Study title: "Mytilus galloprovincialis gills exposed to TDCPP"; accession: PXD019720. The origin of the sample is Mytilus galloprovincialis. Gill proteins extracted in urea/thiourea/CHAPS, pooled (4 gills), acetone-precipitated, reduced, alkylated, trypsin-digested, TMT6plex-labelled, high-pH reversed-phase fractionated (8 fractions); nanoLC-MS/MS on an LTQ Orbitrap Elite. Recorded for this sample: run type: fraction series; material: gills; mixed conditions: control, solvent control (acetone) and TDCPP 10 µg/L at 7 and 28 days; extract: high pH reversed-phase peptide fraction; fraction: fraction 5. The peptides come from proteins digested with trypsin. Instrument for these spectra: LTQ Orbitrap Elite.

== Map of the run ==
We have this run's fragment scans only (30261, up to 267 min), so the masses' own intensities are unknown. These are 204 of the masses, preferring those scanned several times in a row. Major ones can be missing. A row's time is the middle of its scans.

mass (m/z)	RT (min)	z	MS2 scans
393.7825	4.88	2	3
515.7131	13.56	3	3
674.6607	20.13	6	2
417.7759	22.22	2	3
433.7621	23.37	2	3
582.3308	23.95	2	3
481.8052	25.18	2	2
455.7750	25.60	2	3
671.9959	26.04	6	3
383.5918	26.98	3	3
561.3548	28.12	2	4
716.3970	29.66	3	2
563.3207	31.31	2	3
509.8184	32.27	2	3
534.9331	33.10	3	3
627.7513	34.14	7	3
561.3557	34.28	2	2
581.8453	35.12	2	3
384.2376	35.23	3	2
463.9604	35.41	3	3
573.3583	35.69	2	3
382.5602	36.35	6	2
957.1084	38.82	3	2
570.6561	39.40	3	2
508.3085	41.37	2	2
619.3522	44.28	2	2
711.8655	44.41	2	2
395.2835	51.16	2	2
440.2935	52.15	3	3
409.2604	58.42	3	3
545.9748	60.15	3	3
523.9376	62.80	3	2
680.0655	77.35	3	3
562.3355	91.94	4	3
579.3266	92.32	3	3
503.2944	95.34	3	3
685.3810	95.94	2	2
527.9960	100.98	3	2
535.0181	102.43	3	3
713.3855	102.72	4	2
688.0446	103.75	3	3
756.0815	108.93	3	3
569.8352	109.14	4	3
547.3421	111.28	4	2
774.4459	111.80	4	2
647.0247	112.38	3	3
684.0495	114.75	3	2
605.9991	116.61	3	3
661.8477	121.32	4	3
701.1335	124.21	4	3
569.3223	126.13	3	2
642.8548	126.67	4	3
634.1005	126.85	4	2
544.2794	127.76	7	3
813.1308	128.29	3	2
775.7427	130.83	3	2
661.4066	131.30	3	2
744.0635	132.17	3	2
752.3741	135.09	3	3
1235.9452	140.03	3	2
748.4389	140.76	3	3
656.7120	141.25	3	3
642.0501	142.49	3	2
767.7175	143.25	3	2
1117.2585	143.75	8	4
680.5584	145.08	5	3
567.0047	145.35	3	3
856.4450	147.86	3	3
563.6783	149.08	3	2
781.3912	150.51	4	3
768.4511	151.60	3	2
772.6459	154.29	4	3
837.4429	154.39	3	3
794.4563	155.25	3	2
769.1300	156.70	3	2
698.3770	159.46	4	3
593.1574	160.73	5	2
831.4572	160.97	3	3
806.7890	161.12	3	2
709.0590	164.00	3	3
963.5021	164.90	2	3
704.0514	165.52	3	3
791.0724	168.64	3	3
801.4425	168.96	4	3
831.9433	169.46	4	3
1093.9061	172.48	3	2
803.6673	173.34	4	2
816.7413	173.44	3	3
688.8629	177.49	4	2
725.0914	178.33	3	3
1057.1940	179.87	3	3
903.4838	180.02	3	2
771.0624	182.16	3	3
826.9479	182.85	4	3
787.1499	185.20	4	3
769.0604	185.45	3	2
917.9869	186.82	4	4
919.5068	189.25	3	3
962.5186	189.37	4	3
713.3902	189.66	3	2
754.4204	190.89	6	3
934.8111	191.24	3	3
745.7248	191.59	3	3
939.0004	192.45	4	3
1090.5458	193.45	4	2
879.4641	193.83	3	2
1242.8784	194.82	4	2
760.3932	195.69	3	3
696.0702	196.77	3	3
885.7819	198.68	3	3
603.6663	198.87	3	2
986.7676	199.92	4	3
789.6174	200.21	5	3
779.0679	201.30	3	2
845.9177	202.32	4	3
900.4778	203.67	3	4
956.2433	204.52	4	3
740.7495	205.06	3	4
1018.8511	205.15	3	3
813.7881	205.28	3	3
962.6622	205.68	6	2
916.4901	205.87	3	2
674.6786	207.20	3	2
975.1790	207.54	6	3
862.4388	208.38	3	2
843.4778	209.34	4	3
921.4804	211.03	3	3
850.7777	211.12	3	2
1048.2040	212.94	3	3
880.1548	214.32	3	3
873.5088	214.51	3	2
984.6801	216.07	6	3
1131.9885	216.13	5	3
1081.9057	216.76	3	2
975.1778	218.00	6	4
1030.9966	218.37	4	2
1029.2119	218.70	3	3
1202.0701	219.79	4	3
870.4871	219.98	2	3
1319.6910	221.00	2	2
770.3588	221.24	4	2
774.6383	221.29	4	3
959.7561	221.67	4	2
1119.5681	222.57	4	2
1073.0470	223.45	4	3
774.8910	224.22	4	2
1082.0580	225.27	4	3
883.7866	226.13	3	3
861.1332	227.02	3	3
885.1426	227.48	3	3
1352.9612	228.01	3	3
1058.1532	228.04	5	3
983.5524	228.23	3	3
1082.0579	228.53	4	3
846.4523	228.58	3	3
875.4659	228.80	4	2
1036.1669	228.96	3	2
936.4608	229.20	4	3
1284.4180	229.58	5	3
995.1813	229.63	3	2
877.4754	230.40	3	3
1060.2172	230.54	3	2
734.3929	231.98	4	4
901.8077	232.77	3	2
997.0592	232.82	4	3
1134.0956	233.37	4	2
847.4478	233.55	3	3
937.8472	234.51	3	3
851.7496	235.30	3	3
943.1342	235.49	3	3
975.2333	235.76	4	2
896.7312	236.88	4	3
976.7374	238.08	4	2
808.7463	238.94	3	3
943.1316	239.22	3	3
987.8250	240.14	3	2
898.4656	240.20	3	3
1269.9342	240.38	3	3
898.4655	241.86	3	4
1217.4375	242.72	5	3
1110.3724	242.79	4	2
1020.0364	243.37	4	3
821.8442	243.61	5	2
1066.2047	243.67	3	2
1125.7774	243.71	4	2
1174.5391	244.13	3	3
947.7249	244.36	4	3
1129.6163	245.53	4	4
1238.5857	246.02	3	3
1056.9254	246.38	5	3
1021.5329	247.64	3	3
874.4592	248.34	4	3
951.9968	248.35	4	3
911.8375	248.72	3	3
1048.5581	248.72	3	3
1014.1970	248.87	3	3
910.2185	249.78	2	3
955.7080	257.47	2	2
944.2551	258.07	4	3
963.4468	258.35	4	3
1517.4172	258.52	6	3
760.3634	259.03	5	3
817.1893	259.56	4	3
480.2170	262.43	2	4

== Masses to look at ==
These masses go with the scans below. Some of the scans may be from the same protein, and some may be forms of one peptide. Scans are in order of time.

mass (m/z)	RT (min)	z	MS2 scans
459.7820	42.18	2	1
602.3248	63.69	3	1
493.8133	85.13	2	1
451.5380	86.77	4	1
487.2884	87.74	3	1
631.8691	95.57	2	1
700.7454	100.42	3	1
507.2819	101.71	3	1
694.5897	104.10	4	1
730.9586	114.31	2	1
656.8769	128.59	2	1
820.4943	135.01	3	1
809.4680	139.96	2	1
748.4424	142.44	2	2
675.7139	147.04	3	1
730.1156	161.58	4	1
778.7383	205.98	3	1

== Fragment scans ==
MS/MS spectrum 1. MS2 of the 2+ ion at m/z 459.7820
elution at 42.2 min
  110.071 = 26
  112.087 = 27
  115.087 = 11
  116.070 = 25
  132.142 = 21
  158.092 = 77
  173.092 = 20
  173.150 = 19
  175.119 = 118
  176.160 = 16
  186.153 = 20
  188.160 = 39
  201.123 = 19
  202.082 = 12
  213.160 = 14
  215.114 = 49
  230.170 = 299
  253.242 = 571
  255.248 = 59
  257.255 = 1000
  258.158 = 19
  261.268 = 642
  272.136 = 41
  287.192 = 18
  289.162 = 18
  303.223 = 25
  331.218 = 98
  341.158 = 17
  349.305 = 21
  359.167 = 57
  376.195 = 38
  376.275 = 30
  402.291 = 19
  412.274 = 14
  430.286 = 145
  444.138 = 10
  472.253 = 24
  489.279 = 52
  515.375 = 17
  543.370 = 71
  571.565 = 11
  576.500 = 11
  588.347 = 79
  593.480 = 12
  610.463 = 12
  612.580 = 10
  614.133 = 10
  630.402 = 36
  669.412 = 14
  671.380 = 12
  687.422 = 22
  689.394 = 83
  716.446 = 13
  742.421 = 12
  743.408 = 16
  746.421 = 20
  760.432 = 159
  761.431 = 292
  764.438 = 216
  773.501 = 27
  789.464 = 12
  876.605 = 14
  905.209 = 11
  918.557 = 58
Labelled peaks:
imm R-NH3: 112.087
y1-NH3: 158.092
y1: 175.119
SGG internal: 202.082
y2-NH3: 215.114
cleaved tag: 230.170
y3-NH3: 272.136
y3: 289.162
a1: 303.223
b1: 331.218
y4-NH3: 359.167
y4: 376.195
a2: 402.291
b2-H2O: 412.274
b2: 430.286
y5-NH3: 472.253
y5: 489.279
a3: 515.375
b3: 543.370
y6: 588.347
b4: 630.402
b5-H2O: 669.412
b5: 687.422
parent: 918.557
Peptide: [TMT6plex]-TVISGGR
Posterior probability: 90%

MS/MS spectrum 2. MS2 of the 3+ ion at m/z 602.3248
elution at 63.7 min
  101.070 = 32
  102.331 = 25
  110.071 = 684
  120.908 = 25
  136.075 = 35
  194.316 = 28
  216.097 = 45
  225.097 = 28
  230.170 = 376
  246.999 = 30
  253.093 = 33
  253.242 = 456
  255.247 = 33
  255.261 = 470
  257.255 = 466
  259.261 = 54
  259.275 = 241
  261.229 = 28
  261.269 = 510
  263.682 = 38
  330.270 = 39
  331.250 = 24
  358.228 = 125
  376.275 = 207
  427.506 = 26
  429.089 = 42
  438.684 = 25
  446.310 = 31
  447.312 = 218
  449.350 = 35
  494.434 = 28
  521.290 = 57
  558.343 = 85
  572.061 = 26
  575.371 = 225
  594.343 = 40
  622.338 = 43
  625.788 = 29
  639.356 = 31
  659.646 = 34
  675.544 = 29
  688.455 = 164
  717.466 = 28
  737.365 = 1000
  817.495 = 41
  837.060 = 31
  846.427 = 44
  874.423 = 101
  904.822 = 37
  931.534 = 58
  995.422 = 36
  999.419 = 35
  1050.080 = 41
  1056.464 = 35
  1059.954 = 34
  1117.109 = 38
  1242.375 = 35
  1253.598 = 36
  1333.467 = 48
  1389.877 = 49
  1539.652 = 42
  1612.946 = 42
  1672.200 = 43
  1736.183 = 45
Labelled peaks:
imm Q: 101.070
imm H: 110.071
imm Y: 136.075
DH-CO internal: 225.097
cleaved tag: 230.170
DH internal: 253.093
b1: 358.228
y1: 376.275
y2: 447.312
b2: 521.290
y3-NH3: 558.343
y3: 575.371
a3: 594.343
b3: 622.338
y4: 688.455
b4: 737.365
y5: 817.495
a5: 846.427
b5: 874.423
y6: 931.534
Peptide: [TMT6plex]-QYTDHNELQAK[TMT6plex]
Posterior probability: 99%

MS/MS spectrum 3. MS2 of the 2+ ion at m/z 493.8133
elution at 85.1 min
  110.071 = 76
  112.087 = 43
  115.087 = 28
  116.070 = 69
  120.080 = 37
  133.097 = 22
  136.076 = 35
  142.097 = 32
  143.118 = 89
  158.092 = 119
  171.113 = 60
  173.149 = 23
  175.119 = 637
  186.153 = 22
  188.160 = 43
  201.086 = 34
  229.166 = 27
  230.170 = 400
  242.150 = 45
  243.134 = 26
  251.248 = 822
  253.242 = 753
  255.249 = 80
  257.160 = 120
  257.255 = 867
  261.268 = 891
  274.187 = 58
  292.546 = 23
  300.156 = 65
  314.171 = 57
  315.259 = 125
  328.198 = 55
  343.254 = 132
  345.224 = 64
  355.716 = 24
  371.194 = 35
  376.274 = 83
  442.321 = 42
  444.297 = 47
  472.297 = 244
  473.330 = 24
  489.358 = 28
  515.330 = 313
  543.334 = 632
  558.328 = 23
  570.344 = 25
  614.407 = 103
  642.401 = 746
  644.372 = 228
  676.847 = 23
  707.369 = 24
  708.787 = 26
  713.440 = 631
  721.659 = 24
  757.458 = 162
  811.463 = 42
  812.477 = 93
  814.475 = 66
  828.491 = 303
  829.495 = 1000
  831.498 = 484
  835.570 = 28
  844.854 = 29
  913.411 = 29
Labelled peaks:
imm R-NH3: 112.087
y1-NH3: 158.092
y1: 175.119
cleaved tag: 230.170
AVA internal: 242.150
y2-NH3: 257.160
y2: 274.187
EAV internal: 300.156
a1: 315.259
y3-NH3: 328.198
b1: 343.254
y3: 345.224
EAVA internal: 371.194
y4: 444.297
b2: 472.297
y5: 515.330
b3: 543.334
a4: 614.407
b4: 642.401
y6: 644.372
b5: 713.440
Peptide: [TMT6plex]-LEAVAVR
Posterior probability: 99%

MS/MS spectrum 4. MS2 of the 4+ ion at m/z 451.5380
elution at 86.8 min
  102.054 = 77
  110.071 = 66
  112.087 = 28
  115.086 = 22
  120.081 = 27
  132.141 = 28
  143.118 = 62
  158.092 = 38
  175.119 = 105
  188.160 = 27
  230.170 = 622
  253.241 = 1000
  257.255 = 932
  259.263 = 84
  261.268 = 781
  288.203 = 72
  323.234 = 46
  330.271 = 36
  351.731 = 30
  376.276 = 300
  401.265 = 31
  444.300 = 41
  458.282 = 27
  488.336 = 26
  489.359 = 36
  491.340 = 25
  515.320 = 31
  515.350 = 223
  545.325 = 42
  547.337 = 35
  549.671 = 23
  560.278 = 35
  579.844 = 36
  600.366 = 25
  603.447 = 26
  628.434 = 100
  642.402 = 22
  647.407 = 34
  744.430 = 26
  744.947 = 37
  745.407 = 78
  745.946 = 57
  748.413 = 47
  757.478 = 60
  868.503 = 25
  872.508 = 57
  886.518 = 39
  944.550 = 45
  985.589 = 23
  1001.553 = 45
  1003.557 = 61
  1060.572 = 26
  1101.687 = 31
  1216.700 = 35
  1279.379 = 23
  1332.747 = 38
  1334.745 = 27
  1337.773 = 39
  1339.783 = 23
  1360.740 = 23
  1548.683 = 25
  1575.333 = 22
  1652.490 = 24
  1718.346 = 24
Labelled peaks:
imm E: 102.054
imm R-NH3: 112.087
cleaved tag: 230.170
y3(2+): 323.234
b2(2+): 351.731
y1: 376.276
b3(2+): 401.265
b5(2+): 515.320
y2-NH3: 515.350
b6(2+): 579.844
y3-NH3: 628.434
y4-NH3: 757.478
y5-NH3: 886.518
y6-NH3: 985.589
y7: 1101.687
y8: 1216.700
Peptide: [TMT6plex]-K[TMT6plex]DVVEEIRK[TMT6plex]
Posterior probability: 99%

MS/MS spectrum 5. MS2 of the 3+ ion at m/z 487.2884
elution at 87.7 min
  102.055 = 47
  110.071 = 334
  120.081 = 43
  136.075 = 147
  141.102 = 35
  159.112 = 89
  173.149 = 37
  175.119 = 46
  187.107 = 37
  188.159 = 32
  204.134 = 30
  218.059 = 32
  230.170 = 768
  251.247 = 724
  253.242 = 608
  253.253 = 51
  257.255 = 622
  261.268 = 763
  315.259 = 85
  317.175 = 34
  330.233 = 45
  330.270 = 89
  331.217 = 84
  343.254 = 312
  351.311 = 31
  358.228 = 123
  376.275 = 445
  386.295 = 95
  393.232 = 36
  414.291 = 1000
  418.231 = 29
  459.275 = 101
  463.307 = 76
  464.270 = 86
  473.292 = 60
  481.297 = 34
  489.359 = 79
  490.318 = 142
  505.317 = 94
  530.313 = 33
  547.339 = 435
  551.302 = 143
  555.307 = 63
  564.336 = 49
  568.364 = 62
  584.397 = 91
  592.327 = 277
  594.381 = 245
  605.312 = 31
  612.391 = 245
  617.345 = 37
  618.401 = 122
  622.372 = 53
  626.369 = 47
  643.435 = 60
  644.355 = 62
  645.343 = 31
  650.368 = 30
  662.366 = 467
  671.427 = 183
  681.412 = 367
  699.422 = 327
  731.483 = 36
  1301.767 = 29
Labelled peaks:
cleaved tag: 230.170
a1: 315.259
y7(3+): 317.175
b1: 343.254
y1: 376.275
a2: 386.295
b2: 414.291
y2-NH3: 473.292
y2: 490.318
y3-NH3: 530.313
y3: 547.339
a4: 584.397
b4-H2O: 594.381
b4: 612.391
y4-H2O: 644.355
y4-NH3: 645.343
y4: 662.366
a5: 671.427
b5-H2O: 681.412
b5: 699.422
Peptide: [TMT6plex]-LAPTSVDGNK[TMT6plex]
Posterior probability: 99%

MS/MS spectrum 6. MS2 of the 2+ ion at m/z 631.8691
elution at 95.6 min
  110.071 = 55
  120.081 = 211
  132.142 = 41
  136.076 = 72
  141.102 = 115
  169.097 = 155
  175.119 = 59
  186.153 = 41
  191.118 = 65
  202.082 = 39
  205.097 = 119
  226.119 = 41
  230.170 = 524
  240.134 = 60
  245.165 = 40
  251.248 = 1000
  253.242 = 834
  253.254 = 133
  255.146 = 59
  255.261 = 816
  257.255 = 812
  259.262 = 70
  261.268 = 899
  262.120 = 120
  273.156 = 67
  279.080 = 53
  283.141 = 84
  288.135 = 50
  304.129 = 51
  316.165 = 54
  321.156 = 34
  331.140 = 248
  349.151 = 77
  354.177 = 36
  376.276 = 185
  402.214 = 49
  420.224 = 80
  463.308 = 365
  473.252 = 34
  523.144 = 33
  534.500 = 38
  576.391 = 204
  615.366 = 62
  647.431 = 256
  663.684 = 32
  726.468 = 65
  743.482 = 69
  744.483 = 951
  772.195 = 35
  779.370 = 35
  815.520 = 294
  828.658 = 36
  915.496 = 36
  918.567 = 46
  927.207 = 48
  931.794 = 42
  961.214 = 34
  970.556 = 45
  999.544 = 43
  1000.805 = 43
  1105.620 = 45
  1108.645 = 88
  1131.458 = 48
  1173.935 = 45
Labelled peaks:
imm F: 120.081
GGS internal: 202.082
b2: 205.097
cleaved tag: 230.170
APA internal: 240.134
b3: 262.120
a4: 321.156
b4-H2O: 331.140
b4: 349.151
y1: 376.276
y2: 463.308
y3: 576.391
y4: 647.431
y5-H2O: 726.468
y5: 744.483
y6: 815.520
Peptide: FGGSVAPALSK[TMT6plex]
Posterior probability: 99%

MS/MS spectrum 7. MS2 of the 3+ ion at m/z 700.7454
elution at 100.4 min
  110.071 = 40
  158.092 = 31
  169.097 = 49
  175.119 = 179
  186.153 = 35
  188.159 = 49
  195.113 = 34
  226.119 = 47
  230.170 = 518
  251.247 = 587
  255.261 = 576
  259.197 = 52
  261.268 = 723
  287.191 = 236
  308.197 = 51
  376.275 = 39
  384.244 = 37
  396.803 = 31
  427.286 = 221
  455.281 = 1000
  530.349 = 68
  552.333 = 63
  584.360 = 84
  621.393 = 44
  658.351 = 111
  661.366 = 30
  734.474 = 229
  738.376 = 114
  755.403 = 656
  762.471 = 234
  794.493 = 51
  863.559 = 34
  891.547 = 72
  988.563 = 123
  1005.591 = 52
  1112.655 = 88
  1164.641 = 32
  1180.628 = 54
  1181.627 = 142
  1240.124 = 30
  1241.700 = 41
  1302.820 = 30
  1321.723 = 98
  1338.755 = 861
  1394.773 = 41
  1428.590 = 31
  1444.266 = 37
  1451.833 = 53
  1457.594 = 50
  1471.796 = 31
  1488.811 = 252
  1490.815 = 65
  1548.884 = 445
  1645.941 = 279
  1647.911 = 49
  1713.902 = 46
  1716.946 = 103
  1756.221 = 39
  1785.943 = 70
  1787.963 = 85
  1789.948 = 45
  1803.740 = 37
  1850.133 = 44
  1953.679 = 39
Labelled peaks:
y1-NH3: 158.092
PA internal: 169.097
y1: 175.119
PP internal: 195.113
cleaved tag: 230.170
a1: 259.197
b1: 287.191
PPL internal: 308.197
b2: 384.244
a3: 427.286
b3: 455.281
b4: 552.333
PEK[TMT6plex] internal: 584.360
y6: 658.351
y10-NH3(2+): 661.366
a6: 734.474
y7-NH3: 738.376
y7: 755.403
b6: 762.471
PLPEK[TMT6plex] internal: 794.493
PPLPEK[TMT6plex] internal: 891.547
b8: 988.563
y8: 1112.655
y9: 1241.700
y10-NH3: 1321.723
y10: 1338.755
y11: 1451.833
y12: 1548.884
y13: 1645.941
Peptide: [TMT6plex]-GPAPPLPEK[TMT6plex]PPSVAER
Posterior probability: 99%

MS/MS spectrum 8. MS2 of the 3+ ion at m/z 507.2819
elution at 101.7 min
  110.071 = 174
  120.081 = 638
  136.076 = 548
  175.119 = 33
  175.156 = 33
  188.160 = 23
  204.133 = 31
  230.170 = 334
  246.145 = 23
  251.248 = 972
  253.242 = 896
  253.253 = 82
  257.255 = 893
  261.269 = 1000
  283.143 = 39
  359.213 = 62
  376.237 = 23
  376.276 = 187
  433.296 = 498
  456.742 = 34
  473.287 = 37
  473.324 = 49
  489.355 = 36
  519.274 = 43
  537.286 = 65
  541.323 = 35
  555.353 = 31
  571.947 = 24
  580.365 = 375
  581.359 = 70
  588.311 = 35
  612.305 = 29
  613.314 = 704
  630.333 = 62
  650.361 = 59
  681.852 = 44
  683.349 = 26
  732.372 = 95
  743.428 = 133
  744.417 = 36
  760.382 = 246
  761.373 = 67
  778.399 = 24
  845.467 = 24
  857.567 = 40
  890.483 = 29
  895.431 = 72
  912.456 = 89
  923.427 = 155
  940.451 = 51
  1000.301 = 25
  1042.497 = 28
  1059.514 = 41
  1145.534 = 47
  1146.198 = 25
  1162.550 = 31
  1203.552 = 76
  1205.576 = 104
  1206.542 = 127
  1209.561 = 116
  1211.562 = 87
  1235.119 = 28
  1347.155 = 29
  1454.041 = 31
Labelled peaks:
imm F: 120.081
imm Y: 136.076
cleaved tag: 230.170
b1: 359.213
y1: 376.276
y2: 433.296
y3: 580.365
b3-NH3: 613.314
y4: 743.428
b4-NH3: 760.382
Peptide: [TMT6plex]-ERDFYFGK[TMT6plex]
Posterior probability: 99%

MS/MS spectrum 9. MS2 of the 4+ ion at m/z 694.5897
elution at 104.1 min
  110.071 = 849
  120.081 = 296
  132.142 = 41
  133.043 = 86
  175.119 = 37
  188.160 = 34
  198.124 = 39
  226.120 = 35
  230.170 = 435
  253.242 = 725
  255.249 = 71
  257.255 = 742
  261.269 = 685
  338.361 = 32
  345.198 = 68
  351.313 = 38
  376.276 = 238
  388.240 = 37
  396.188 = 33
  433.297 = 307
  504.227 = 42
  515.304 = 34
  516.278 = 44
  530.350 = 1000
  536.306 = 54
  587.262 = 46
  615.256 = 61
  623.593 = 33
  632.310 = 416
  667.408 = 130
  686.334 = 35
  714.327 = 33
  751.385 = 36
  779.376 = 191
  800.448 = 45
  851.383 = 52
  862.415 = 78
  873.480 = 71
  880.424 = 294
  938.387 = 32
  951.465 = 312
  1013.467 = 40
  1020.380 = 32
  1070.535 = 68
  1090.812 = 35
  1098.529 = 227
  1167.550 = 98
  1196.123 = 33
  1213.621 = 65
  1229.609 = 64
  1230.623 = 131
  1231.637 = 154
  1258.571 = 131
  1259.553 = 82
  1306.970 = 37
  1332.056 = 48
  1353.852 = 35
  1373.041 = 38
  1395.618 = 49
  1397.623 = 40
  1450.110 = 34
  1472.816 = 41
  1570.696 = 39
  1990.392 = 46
Labelled peaks:
imm H: 110.071
imm F: 120.081
imm C(cam): 133.043
PQ-CO internal: 198.124
PQ internal: 226.120
cleaved tag: 230.170
b1: 345.198
y1: 376.276
a2: 388.240
y2: 433.297
y3: 530.350
PQTC[Carbamidomethyl]Q internal: 615.256
b4: 632.310
y4: 667.408
PQTC[Carbamidomethyl]QV internal: 714.327
a5: 751.385
b5: 779.376
b6-H2O: 862.415
b6: 880.424
b7: 951.465
a8: 1070.535
b8: 1098.529
b9: 1258.571
b10: 1395.618
Peptide: [TMT6plex]-DATDFTAFC[Carbamidomethyl]HPQTC[Carbamidomethyl]QVHPGK[TMT6plex]
Posterior probability: 99%

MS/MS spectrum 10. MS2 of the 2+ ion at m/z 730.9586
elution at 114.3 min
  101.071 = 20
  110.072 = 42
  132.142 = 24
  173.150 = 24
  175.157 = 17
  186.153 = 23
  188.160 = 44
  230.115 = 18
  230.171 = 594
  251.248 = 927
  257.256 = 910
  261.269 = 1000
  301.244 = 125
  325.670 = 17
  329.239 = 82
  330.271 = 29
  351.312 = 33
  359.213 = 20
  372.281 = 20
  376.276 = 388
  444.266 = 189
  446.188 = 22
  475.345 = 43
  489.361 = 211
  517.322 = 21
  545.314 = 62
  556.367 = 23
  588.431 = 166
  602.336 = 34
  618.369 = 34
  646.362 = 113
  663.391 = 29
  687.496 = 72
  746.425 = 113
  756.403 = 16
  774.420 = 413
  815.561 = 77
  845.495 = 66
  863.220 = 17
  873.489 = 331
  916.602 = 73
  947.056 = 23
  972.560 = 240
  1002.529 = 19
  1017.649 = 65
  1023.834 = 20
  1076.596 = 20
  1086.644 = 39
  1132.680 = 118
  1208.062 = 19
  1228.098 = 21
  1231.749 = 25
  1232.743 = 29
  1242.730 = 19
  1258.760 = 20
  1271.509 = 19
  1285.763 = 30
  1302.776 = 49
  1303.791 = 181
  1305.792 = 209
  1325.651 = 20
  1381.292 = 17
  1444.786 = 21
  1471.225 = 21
Labelled peaks:
imm Q: 101.071
cleaved tag: 230.171
a1: 301.244
b1: 329.239
y1: 376.276
b2: 444.266
DTTQ internal: 446.188
y2: 489.361
a3: 517.322
b3: 545.314
y3: 588.431
a4: 618.369
b4: 646.362
y4: 687.496
a5: 746.425
b5-H2O: 756.403
b5: 774.420
y5: 815.561
a6: 845.495
b6: 873.489
y6: 916.602
b7: 972.560
y7: 1017.649
y8: 1132.680
Peptide: [TMT6plex]-VDTTQVVLK[TMT6plex]
Posterior probability: 99%

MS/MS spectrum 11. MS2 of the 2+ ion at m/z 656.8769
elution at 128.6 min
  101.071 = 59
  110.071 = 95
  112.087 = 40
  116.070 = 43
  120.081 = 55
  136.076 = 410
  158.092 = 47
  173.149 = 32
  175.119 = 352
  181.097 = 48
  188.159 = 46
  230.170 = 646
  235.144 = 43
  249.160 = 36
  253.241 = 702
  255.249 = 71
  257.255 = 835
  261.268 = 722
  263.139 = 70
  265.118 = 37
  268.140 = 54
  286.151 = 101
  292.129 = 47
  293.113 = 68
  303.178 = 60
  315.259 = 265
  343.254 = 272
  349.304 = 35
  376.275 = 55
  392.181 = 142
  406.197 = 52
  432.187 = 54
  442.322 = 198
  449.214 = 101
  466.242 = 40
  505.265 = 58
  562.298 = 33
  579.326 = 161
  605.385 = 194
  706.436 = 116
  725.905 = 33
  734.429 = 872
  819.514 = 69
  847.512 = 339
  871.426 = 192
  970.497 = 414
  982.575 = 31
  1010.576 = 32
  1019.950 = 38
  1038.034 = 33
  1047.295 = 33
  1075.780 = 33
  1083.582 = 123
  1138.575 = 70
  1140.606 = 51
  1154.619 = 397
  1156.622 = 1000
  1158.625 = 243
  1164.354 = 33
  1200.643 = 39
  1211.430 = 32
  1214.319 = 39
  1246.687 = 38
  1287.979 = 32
Labelled peaks:
imm Q: 101.071
imm R-NH3: 112.087
imm Y: 136.076
y1-NH3: 158.092
y1: 175.119
cleaved tag: 230.170
y2-NH3: 286.151
y2: 303.178
a1: 315.259
b1: 343.254
VYE internal: 392.181
YEL internal: 406.197
b2: 442.322
y3-NH3: 449.214
y3: 466.242
VYEL internal: 505.265
y4-NH3: 562.298
y4: 579.326
b3: 605.385
a4: 706.436
b4: 734.429
a5: 819.514
b5: 847.512
y6: 871.426
y7: 970.497
a6: 982.575
b6: 1010.576
Peptide: [TMT6plex]-IVYELYQR
Posterior probability: 99%

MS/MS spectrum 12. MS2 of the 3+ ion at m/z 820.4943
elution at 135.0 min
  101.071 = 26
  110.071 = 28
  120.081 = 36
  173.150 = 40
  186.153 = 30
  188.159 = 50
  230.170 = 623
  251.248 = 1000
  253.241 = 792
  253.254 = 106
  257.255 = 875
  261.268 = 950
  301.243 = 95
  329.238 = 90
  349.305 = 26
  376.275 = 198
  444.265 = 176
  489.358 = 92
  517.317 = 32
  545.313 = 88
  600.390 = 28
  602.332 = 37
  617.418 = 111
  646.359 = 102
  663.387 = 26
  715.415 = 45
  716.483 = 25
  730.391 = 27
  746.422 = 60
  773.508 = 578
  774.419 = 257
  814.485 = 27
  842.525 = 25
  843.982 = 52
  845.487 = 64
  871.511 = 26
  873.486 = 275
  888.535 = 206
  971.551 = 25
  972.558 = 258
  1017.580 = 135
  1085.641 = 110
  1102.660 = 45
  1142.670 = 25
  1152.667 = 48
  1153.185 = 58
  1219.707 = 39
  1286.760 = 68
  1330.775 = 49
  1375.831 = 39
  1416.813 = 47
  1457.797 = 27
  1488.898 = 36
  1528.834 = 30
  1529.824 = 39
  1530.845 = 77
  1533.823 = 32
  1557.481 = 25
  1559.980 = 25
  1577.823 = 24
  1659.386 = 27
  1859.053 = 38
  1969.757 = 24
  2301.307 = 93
Against scan 10, this peptide measures about 998.56 Da heavier. The peaks in common include scan 10's b2, b3, b4, b5, b6, b7, y1 and y2.
Labelled peaks:
imm Q: 101.071
cleaved tag: 230.170
a1: 301.243
b1: 329.238
y1: 376.275
b2: 444.265
y2: 489.358
a3: 517.317
b3: 545.313
y3-NH3: 600.390
K[TMT6plex]EN[Deamidated] internal: 602.332
y3: 617.418
b4: 646.359
LK[TMT6plex]EN[Deamidated] internal: 715.415
y4: 716.483
a5: 746.422
y5: 773.508
b5: 774.419
parent-H2O(3+): 814.485
b11(2+): 843.982
a6: 845.487
y6-NH3: 871.511
b6: 873.486
y6: 888.535
b7: 972.558
y7: 1017.580
b8: 1085.641
Peptide: [TMT6plex]-VDTTQVVLK[TMT6plex]EN[Deamidated]GVQLK[TMT6plex]
Posterior probability: 99%

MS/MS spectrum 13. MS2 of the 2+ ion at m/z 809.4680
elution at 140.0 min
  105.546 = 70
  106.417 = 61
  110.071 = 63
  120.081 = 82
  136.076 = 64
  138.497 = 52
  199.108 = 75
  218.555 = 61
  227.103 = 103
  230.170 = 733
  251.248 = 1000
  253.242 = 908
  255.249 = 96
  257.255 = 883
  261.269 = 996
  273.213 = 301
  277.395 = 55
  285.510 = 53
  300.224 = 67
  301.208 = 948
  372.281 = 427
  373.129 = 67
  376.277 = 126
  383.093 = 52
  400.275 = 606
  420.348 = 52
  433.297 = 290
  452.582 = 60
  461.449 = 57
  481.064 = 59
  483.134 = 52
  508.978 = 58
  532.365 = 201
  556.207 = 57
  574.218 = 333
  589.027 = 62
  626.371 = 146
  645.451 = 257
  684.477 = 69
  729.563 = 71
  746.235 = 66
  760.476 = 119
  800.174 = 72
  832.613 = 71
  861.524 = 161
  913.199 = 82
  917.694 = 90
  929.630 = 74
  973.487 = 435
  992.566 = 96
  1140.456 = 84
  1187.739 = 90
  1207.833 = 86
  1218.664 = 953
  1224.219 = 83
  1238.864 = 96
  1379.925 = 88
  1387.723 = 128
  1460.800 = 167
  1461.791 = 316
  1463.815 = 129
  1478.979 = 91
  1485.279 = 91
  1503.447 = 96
Labelled peaks:
cleaved tag: 230.170
a1: 273.213
b1: 301.208
a2: 372.281
y1: 376.277
b2: 400.275
y2: 433.297
y3: 532.365
PEMTD internal: 574.218
b4: 626.371
y4: 645.451
y5: 760.476
y6: 861.524
b7: 973.487
y7: 992.566
y9: 1218.664
Peptide: [TMT6plex]-AVPEMTDIVGK[TMT6plex]
Posterior probability: 99%

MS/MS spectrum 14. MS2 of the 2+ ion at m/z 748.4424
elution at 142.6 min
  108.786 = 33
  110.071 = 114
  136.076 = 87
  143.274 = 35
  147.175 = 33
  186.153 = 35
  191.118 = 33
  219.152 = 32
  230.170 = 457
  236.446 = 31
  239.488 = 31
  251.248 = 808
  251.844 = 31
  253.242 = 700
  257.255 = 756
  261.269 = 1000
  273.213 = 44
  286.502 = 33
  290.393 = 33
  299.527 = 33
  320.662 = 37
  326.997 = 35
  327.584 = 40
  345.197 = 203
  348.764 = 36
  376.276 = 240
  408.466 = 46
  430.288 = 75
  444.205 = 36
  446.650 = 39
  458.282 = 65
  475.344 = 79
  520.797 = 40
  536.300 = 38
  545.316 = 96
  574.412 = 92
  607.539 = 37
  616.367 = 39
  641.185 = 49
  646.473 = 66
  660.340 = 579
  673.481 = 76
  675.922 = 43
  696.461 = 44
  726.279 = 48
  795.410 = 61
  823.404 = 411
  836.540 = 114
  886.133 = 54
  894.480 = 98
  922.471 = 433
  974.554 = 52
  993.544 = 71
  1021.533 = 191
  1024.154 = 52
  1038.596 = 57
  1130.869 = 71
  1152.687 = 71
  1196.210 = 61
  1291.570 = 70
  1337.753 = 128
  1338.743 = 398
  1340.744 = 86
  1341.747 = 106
Labelled peaks:
imm Y: 136.076
cleaved tag: 230.170
b1: 345.197
y1: 376.276
a2: 430.288
b2: 458.282
y2: 475.344
b3: 545.316
y3: 574.412
b4: 660.340
y4: 673.481
a5: 795.410
b5: 823.404
y5: 836.540
a6: 894.480
b6: 922.471
a7: 993.544
b7: 1021.533
y7: 1038.596
Peptide: [TMT6plex]-DLSDYVVVK[TMT6plex]
Posterior probability: 99%

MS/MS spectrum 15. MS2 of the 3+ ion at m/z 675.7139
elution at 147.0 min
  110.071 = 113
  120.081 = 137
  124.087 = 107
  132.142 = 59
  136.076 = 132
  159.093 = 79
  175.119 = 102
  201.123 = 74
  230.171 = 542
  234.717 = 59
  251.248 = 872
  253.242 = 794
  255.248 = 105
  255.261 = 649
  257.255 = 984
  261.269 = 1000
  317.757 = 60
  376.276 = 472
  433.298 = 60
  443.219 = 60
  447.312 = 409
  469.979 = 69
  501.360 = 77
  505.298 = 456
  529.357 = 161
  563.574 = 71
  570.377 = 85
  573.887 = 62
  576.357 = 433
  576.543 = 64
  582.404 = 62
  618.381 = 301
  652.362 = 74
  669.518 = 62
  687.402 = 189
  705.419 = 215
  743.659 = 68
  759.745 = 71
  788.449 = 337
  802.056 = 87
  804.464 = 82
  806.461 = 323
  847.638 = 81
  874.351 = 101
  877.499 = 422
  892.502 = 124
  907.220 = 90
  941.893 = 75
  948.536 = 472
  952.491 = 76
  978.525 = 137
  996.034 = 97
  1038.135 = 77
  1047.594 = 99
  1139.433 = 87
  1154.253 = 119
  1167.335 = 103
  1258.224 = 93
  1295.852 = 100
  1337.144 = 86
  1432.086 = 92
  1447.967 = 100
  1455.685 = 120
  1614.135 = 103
Labelled peaks:
imm F: 120.081
cleaved tag: 230.171
y1: 376.276
y2: 447.312
b3: 505.298
y3: 576.357
b4: 618.381
b5-H2O: 687.402
b5: 705.419
b6-H2O: 788.449
y5: 804.464
b6: 806.461
b7: 877.499
b8: 948.536
y7: 978.525
b9: 1047.594
Peptide: [TMT6plex]-FGAISTAAVSSEVEAK[TMT6plex]
Posterior probability: 99%

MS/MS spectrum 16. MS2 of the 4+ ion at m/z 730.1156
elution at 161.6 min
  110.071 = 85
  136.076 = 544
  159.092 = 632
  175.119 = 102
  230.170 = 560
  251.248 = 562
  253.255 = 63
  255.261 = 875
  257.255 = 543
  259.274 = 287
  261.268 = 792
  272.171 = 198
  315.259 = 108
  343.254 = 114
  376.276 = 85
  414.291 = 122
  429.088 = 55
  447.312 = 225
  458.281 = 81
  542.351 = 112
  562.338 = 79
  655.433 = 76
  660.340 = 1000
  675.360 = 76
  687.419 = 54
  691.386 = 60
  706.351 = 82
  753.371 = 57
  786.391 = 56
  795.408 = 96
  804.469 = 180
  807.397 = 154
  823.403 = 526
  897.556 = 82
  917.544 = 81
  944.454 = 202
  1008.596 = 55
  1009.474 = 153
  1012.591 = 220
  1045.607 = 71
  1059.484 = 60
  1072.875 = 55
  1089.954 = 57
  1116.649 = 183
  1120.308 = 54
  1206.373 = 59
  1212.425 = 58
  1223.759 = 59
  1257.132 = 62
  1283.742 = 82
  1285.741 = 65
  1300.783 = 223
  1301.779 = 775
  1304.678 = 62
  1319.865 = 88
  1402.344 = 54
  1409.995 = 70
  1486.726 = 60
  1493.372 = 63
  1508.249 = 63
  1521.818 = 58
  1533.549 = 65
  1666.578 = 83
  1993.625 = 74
Labelled peaks:
imm H: 110.071
imm Y: 136.076
imm W: 159.092
y1: 175.119
cleaved tag: 230.170
y2: 272.171
b2: 458.281
b4: 660.340
SEIK[TMT6plex] internal: 687.419
y6: 706.351
y16(3+): 753.371
a5: 795.408
y7: 807.397
b5: 823.403
y8: 944.454
b6: 1009.474
y9: 1059.484
Peptide: [TMT6plex]-EVSDYWYSEIK[TMT6plex]DHTFGTEPR
Posterior probability: 99%

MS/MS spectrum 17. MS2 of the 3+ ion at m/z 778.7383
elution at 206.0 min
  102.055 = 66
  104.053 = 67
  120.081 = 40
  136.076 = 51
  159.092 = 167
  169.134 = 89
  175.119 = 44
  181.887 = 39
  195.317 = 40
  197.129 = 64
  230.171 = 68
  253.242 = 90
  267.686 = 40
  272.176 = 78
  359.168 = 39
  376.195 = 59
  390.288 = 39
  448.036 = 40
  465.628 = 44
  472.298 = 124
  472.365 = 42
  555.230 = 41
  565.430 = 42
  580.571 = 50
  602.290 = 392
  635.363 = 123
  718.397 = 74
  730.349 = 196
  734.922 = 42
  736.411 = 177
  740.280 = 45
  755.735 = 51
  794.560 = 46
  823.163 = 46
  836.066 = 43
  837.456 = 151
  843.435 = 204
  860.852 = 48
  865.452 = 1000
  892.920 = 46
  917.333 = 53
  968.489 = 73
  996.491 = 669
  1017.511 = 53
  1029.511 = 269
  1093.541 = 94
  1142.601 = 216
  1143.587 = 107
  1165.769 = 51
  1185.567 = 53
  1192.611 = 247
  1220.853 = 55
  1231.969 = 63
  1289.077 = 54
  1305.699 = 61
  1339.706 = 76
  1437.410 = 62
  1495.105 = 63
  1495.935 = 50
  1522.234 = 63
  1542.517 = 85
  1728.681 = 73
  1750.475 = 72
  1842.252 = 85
Labelled peaks:
imm E: 102.055
imm M: 104.053
imm Y: 136.076
imm W: 159.092
PV-CO internal: 169.134
y1: 175.119
PV internal: 197.129
cleaved tag: 230.171
y3-NH3: 359.168
y3: 376.195
b2: 472.298
y5: 602.290
b3: 635.363
b4-H2O: 718.397
y6: 730.349
b4: 736.411
a5: 837.456
y7: 843.435
b5: 865.452
b6: 996.491
y8: 1029.511
b7: 1093.541
y9: 1142.601
b8: 1192.611
b9: 1305.699
Peptide: [TMT6plex]-ELYTEMPVLWLQPESNR
Posterior probability: 99%

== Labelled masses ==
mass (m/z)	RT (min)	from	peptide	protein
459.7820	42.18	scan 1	[TMT6plex]-TVISGGR	Electron transfer flavoprotein subunit alpha (A0A8B6GN87)
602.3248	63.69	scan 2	[TMT6plex]-QYTDHNELQAK[TMT6plex]	SH2 domain-containing protein (A0A8B6F025)
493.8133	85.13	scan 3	[TMT6plex]-LEAVAVR	Adenylyl cyclase-associated protein (A0A8B6HDD1)
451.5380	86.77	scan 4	[TMT6plex]-K[TMT6plex]DVVEEIRK[TMT6plex]	Calmodulin (A0A8B6HRY0)
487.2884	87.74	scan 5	[TMT6plex]-LAPTSVDGNK[TMT6plex]	Septin 7 (A0A8B6EAT0)
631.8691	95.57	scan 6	FGGSVAPALSK[TMT6plex]	SAP domain-containing ribonucleoprotein (A0A8B6HJ30)
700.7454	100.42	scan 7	[TMT6plex]-GPAPPLPEK[TMT6plex]PPSVAER	Septin 7 (A0A8B6EAT0)
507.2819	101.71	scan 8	[TMT6plex]-ERDFYFGK[TMT6plex]	Microtubule-associated protein RP/EB family member 1 (A0A8B6D1I6)
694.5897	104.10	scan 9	[TMT6plex]-DATDFTAFC[Carbamidomethyl]HPQTC[Carbamidomethyl]QVHPGK[TMT6plex]	Tripartite motif-containing protein 2/3 (A0A8B6E6E7)
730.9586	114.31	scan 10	[TMT6plex]-VDTTQVVLK[TMT6plex]	Septin 7 (A0A8B6EAT0)
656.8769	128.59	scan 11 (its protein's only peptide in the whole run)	[TMT6plex]-IVYELYQR	Uncharacterized protein (A0A8B6D8U0) (rests on one peptide)
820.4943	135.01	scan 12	[TMT6plex]-VDTTQVVLK[TMT6plex]EN[Deamidated]GVQLK[TMT6plex]	Septin 7 (A0A8B6EAT0)
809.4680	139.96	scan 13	[TMT6plex]-AVPEMTDIVGK[TMT6plex]	Electron transfer flavoprotein subunit alpha (A0A8B6GN87)
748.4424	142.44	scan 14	[TMT6plex]-DLSDYVVVK[TMT6plex]	Tripartite motif-containing protein 2/3 (A0A8B6E6E7)
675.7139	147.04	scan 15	[TMT6plex]-FGAISTAAVSSEVEAK[TMT6plex]	SAP domain-containing ribonucleoprotein (A0A8B6HJ30)
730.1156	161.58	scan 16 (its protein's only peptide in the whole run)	[TMT6plex]-EVSDYWYSEIK[TMT6plex]DHTFGTEPR	SCP domain-containing protein (A0A8B6CZB4) (rests on one peptide)
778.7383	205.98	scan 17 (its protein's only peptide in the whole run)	[TMT6plex]-ELYTEMPVLWLQPESNR	Uncharacterized protein (A0A8B6GFG3) (rests on one peptide)

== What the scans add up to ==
- Scans 1 and 13: 2 peptides of Electron transfer flavoprotein subunit alpha (MGAL_10B018844, A0A8B6GN87). These scans cover residues 220-226 and 325-335 of its 336 residues.
- Scans 5, 7, 10 and 12: 4 peptides of Septin 7 (MGAL_10B012631, A0A8B6EAT0). These scans cover residues 15-30, 239-254 and 460-469 of its 587 residues.
- Scans 6 and 15: 2 peptides of SAP domain-containing ribonucleoprotein (MGAL_10B071149, A0A8B6HJ30). These scans cover residues 192-202 and 216-231 of its 242 residues.
- Scans 9 and 14: 2 peptides of Tripartite motif-containing protein 2/3 (MGAL_10B011758, A0A8B6E6E7). These scans cover residues 196-204 and 260-279 of its 845 residues.